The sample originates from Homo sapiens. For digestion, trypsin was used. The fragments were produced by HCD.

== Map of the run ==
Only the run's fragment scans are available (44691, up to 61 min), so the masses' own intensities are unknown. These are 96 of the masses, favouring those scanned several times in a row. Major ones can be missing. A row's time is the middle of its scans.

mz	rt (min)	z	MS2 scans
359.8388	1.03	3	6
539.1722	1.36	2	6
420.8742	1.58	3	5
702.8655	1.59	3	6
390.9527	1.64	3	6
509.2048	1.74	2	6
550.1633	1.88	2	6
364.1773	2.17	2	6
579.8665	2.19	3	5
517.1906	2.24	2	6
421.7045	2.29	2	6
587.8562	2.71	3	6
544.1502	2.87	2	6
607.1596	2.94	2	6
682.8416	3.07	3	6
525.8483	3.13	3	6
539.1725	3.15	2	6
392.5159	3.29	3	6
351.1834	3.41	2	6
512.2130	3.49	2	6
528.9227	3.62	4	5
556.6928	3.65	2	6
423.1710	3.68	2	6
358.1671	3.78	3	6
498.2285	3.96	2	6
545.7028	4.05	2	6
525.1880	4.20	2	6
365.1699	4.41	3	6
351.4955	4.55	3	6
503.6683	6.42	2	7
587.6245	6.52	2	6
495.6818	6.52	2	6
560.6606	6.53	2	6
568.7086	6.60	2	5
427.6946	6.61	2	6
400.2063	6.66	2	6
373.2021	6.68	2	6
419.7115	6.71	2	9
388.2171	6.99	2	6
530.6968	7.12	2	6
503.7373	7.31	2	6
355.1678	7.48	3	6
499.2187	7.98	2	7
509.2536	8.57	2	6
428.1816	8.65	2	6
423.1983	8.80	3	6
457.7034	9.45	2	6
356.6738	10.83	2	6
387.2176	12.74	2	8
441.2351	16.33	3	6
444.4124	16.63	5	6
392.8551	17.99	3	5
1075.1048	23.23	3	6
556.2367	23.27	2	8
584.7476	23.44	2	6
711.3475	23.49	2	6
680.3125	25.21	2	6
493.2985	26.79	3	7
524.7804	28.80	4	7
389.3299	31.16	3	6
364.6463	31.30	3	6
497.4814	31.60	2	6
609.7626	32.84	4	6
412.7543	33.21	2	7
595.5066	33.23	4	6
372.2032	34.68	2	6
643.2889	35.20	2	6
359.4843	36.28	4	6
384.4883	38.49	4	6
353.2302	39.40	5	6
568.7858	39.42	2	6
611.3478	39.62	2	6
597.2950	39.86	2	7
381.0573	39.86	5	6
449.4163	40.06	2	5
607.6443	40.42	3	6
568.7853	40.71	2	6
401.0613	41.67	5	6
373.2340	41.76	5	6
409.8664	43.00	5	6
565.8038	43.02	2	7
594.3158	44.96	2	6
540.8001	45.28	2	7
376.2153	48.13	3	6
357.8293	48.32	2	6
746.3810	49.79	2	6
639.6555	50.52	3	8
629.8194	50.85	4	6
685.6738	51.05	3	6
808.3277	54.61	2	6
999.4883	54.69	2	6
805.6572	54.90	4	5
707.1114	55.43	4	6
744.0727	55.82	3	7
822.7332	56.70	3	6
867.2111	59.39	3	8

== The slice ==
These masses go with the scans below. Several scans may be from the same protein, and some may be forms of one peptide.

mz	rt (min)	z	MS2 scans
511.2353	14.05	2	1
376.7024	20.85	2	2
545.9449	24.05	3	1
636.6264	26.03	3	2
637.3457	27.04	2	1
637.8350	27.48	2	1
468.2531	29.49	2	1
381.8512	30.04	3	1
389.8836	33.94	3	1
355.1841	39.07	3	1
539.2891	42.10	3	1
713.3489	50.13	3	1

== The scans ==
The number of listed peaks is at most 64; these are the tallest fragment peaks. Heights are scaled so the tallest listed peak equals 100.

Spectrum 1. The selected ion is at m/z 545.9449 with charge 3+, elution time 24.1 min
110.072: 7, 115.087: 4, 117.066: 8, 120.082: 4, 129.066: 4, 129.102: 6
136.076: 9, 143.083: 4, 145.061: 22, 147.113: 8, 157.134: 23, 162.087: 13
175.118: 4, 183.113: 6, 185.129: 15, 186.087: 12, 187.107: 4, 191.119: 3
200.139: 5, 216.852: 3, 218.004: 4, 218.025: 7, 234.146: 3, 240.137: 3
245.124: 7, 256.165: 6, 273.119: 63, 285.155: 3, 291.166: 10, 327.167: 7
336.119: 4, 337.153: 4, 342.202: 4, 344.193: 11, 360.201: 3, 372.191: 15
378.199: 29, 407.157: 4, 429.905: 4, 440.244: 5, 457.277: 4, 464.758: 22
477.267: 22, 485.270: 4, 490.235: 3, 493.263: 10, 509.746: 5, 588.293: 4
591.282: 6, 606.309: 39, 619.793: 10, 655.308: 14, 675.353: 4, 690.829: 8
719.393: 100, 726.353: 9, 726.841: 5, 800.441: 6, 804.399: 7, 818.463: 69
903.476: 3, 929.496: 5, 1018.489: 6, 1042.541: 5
Fragment ions:
136.076 → imm(Y)
157.134 → a2+
175.118 → y1+
185.129 → b2+
245.124 → y2-NH3+
256.165 → b3+
490.235 → y4+
509.746 → y8++
591.282 → y9++
619.793 → y10++
655.308 → y11++
675.353 → y5+
690.829 → y12++
726.353 → y13++
804.399 → y6+
903.476 → y7+
1018.489 → y8+
Rank 1: ALAAAGYDVEK(cam)NNSR (75%)

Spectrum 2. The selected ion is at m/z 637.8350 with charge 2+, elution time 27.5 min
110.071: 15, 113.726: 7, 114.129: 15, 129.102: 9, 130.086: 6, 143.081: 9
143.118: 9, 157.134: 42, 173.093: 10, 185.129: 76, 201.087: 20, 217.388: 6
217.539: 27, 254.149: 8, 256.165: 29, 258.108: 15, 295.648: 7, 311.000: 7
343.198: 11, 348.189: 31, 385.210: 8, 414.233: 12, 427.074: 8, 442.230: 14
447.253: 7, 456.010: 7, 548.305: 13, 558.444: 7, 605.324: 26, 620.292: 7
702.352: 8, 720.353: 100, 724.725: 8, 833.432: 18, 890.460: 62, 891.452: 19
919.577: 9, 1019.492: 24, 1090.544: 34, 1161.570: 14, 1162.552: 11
Fragment ions:
129.102 → y1-H2O+
130.086 → y1-NH3+
143.081 → int AA
157.134 → a2+
173.093 → int AE-CO
185.129 → b2+
201.087 → int AE
256.165 → b3+
258.108 → int AEG
348.189 → y4+
385.210 → b4+
414.233 → a5+
442.230 → b5+
447.253 → y5+
548.305 → y6+
605.324 → y7+
702.352 → y8-H2O+
720.353 → y8+
833.432 → y9+
890.460 → y10+
1019.492 → y11+
1090.544 → y12+
1161.570 → y13+
Rank 1: IAAEGIN(deam)GTVGGSK (99%)

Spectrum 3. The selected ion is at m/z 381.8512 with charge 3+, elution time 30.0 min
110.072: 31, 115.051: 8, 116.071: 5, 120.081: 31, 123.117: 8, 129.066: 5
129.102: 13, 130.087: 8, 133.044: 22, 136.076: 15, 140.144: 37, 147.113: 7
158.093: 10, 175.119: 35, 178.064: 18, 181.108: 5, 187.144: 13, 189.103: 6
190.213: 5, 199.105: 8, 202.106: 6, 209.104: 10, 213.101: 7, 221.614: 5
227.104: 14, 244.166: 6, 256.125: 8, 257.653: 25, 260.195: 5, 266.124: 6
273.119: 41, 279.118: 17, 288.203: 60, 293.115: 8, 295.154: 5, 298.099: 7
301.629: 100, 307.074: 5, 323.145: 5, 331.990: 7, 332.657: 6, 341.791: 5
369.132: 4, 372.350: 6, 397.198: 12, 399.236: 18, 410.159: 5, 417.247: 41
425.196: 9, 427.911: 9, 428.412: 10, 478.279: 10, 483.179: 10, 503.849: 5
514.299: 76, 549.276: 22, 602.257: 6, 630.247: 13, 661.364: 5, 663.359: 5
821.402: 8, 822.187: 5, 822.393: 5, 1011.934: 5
Fragment ions:
110.072 → imm(H)
115.051 → b2+
120.081 → imm(F)
129.066 → int GA
133.044 → imm(C(cam))
158.093 → a3+
175.119 → y1+
181.108 → int AH-CO
209.104 → int AH
227.104 → int PE
257.653 → y4++
266.124 → int GAH
288.203 → y2+
295.154 → a4+
298.099 → int HC(cam)
323.145 → b4+
369.132 → int AHC(cam)
399.236 → y3-H2O+
417.247 → y3+
483.179 → b5+
514.299 → y4+
630.247 → b6+
661.364 → y5+
821.402 → y6+
Rank 1: GGAHC(cam)FPELR (99%)

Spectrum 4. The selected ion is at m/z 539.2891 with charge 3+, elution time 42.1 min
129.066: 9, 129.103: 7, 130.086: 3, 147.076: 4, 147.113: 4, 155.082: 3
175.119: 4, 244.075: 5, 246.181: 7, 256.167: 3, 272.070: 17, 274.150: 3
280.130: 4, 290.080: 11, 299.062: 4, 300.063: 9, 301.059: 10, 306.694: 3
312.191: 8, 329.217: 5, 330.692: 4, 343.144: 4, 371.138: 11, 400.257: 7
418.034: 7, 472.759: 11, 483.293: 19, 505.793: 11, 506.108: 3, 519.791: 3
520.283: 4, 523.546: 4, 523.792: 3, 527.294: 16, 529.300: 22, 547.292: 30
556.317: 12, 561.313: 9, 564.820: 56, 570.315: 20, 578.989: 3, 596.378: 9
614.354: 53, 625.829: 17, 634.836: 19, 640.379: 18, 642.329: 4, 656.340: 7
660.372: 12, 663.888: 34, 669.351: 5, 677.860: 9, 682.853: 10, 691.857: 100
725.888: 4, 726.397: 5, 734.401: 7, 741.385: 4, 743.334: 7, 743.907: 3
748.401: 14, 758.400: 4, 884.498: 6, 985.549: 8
Fragment ions:
175.119 → y1+
272.070 → b2-H2O+
290.080 → b2+
371.138 → b3-H2O+
472.759 → y8++
529.300 → y9++
564.820 → y10++
614.354 → y11++
663.888 → y12++
741.385 → y6-NH3+
743.907 → y13++
Rank 1: EC(cam)VVALSVVC(cam)RPAR (99%)

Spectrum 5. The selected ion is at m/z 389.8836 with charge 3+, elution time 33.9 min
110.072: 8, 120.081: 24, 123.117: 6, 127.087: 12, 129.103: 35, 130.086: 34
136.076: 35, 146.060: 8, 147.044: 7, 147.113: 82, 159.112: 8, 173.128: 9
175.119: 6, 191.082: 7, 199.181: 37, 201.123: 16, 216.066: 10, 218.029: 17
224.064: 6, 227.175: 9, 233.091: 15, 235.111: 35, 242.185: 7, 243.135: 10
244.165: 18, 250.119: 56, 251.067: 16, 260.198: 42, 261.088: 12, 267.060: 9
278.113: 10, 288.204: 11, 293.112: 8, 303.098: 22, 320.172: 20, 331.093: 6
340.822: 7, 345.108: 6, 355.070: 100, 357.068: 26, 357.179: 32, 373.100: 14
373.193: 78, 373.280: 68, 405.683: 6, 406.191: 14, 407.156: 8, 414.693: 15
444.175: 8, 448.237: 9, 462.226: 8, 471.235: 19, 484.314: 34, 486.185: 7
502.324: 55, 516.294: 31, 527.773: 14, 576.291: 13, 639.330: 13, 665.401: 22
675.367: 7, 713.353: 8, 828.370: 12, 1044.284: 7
Fragment ions:
110.072 → imm(H)
175.119 → y1+
199.181 → a2+
227.175 → b2+
288.204 → y2+
357.179 → y5++
405.683 → y6-H2O++
414.693 → y6++
448.237 → y3+
462.226 → y7-H2O++
471.235 → y7++
527.773 → y8++
576.291 → y4+
713.353 → y5+
828.370 → y6+
Rank 1: LLLDHQC(cam)LR (99%)

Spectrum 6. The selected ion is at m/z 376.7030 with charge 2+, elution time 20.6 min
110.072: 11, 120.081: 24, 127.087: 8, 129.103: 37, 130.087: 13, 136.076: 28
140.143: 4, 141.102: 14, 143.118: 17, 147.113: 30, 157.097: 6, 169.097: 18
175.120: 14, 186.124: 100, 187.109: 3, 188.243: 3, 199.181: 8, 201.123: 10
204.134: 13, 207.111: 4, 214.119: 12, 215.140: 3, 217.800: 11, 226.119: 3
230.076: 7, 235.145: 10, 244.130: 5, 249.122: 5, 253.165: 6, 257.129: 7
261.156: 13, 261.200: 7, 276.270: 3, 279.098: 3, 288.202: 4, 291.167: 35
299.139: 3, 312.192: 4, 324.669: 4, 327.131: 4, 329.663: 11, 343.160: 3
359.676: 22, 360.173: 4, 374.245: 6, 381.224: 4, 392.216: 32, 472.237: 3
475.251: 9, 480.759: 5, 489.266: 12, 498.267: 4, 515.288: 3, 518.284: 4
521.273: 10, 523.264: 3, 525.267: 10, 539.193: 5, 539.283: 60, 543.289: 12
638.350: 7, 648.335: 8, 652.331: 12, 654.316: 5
Fragment ions:
120.081 → imm(F)
129.103 → y1-H2O+
130.087 → y1-NH3+
147.113 → y1+
186.124 → a2+
187.109 → y2-NH3+
204.134 → y2+
214.119 → b2+
249.122 → int FT
291.167 → y3+
392.216 → y4+
521.273 → y5-H2O+
539.283 → y5+
638.350 → y6+
Rank 1: NVFTSGK (99%)

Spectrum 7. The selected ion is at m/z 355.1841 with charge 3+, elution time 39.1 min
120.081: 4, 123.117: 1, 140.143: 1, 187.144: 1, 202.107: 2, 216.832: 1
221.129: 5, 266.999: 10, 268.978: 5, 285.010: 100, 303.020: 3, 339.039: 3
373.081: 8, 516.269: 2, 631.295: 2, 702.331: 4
Fragment ions:
120.081 → imm(F)
187.144 → a2+
516.269 → y3+
631.295 → y4+
702.331 → y5+
Rank 1: ITFADFH(cam)R (35%)

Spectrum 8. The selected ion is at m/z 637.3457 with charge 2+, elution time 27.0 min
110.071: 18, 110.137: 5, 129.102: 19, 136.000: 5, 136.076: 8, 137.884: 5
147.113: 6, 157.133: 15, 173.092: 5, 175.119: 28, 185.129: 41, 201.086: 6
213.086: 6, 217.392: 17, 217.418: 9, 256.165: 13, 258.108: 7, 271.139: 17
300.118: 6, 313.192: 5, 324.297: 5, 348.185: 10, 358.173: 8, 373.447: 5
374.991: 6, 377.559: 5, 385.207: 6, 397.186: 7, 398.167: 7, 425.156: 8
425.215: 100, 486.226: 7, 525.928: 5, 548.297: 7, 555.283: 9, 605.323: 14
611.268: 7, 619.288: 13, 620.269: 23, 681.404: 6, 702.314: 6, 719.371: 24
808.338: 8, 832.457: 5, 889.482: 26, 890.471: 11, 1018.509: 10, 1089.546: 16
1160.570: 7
Against scan 2, this peptide measures about 0.98 Da lighter. The peaks in common include that scan's b2+, b3+, b4+, y4+, y6+ and y7+. Moved by the same mass: scan 2's y8+ to 719.371, y9+ to 832.457, y10+ to 889.482, y11+ to 1018.509, y12+ to 1089.546.
Fragment ions:
129.102 → y1-H2O+
147.113 → y1+
157.133 → a2+
185.129 → b2+
256.165 → b3+
258.108 → int AEG
348.185 → y4+
385.207 → b4+
548.297 → y6+
605.323 → y7+
719.371 → y8+
832.457 → y9+
889.482 → y10+
1018.509 → y11+
1089.546 → y12+
1160.570 → y13+
Rank 1: IAAEGINGTVGGSK (99%)

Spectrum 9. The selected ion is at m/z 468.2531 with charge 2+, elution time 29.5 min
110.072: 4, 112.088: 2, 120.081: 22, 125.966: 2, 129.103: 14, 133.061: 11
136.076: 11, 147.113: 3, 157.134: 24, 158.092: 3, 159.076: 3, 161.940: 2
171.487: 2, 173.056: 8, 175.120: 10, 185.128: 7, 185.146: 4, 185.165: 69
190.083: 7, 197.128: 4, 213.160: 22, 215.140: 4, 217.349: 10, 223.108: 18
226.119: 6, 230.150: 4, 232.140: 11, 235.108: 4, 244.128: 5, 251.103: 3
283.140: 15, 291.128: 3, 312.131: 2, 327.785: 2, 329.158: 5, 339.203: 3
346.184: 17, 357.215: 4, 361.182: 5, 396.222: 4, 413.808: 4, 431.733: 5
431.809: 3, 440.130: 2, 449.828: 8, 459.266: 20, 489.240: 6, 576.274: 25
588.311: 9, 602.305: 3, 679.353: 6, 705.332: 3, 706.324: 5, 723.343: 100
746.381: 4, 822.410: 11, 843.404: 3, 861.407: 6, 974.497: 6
Fragment ions:
112.088 → imm(R-NH3)
120.081 → imm(F)
158.092 → y1-NH3+
175.120 → y1+
185.165 → a2+
213.160 → b2+
232.140 → y2+
235.108 → int FS
361.182 → y3+
489.240 → y4+
576.274 → y5+
705.332 → y6-H2O+
723.343 → y6+
822.410 → y7+
Rank 1: LVFSQEGR (99%)
Probably mixed in: ALDKLDGTEINGR, 3+, precursor 467.92. Ions: b2+ 185.128, y3+ 346.184, y4+ 459.266, y5+ 588.311, y7+ 746.381, y8+ 861.407, y9+ 974.497

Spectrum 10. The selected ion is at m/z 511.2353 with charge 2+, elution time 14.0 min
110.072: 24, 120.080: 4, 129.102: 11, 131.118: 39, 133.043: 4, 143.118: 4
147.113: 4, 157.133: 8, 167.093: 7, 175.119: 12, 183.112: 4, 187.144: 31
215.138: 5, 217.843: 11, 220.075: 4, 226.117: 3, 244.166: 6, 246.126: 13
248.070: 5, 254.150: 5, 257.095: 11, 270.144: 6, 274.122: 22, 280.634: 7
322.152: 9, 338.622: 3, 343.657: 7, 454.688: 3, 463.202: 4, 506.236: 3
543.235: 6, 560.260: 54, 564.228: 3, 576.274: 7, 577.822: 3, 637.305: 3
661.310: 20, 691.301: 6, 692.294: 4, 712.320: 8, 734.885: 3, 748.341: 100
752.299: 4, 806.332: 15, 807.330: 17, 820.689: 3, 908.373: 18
Fragment ions:
133.043 → imm(C(cam))
175.119 → y1+
220.075 → int C(cam)S-CO
226.117 → int PQ
246.126 → a2+
248.070 → int C(cam)S
274.122 → b2+
280.634 → y4++
322.152 → y5-H2O++
454.688 → y7++
543.235 → y4-NH3+
560.260 → y4+
661.310 → y5+
748.341 → y6+
908.373 → y7+
Rank 1: LC(cam)STPQC(cam)R (99%)

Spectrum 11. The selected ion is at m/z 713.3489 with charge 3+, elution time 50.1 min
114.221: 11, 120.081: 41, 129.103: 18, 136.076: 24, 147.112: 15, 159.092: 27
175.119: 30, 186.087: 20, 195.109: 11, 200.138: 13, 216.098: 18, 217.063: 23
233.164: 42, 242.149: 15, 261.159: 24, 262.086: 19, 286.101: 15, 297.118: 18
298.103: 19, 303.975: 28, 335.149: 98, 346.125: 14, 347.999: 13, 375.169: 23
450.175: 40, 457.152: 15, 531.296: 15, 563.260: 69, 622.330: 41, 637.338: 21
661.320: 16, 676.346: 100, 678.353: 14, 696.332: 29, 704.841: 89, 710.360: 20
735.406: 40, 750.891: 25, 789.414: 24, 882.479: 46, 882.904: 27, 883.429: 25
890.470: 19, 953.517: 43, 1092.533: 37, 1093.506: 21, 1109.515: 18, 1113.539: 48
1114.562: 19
Fragment ions:
120.081 → imm(F)
175.119 → y1+
233.164 → a2+
261.159 → b2+
335.149 → y2+
450.175 → y3+
563.260 → y4+
661.320 → b6+
676.346 → y5+
890.470 → y7+
1092.533 → y9+
Rank 1: FLSQANQEQSDTILLDC(cam)R (99%)

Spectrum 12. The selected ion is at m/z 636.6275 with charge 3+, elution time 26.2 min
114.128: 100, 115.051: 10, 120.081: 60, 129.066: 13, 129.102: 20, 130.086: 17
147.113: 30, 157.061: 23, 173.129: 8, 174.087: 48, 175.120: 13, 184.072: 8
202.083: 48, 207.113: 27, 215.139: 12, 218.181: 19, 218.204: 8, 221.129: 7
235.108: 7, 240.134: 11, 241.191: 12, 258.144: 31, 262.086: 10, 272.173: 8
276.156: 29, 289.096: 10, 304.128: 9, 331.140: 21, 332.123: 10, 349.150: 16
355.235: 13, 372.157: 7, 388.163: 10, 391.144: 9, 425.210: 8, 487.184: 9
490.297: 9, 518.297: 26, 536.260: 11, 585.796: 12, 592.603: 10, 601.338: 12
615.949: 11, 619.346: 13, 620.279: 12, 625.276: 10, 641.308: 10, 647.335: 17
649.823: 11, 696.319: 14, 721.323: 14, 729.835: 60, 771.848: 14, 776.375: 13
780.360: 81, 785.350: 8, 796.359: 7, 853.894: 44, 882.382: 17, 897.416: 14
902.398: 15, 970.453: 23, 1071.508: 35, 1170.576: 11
Fragment ions:
120.081 → imm(F)
129.102 → y1-H2O+
130.086 → y1-NH3+
147.113 → y1+
174.087 → a2+
184.072 → b2-H2O+
202.083 → b2+
207.113 → int SF-CO
235.108 → int SF
258.144 → y2-H2O+
262.086 → int TC(cam)
276.156 → y2+
289.096 → int C(cam)Q
331.140 → b3-H2O+
332.123 → b3-NH3+
349.150 → b3+
388.163 → int C(cam)QV
536.260 → y9++
585.796 → y10++
641.308 → y11-NH3++
647.335 → y6+
649.823 → y11++
721.323 → y12-NH3++
729.835 → y12++
771.848 → y13-NH3++
776.375 → y7+
780.360 → y13++
853.894 → y14++
897.416 → y15++
970.453 → y8+
1071.508 → y9+
1170.576 → y10+
Rank 1: NSFTC(cam)QVTH(cam)EGNTVEK (90%)

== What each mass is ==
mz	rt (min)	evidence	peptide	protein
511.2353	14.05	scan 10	LC(cam)STPQC(cam)R	TSTD2
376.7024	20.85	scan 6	NVFTSGK	TRIM4
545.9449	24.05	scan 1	ALAAAGYDVEK(cam)NNSR (uncertain)	H1-4 (or a close relative), if the peptide is right
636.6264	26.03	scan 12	NSFTC(cam)QVTH(cam)EGNTVEK	-
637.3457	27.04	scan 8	IAAEGINGTVGGSK	TSTD2
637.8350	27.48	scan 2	IAAEGIN(deam)GTVGGSK	TSTD2
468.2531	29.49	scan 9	LVFSQEGR	TRIM4
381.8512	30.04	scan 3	GGAHC(cam)FPELR	TSTD2
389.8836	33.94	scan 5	LLLDHQC(cam)LR	HERPUD1
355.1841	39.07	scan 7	ITFADFH(cam)R (only a guess)	LPCAT1, if the peptide is right
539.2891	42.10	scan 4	EC(cam)VVALSVVC(cam)RPAR	LPCAT1
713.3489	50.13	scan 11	FLSQANQEQSDTILLDC(cam)R	TSTD2

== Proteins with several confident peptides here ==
- Scans 2, 3, 8, 10 and 11: 4 peptides of Thiosulfate sulfurtransferase/rhodanese-like domain-containing protein 2 (TSTD2, Q5T7W7). These scans cover residues 204-217, 247-256, 294-311 and 431-438 of its 516 residues.
- Scans 6 and 9: 2 peptides of E3 ubiquitin-protein ligase TRIM4 (TRIM4, Q9C037). These scans cover residues 320-327 and 373-379 of its 500 residues.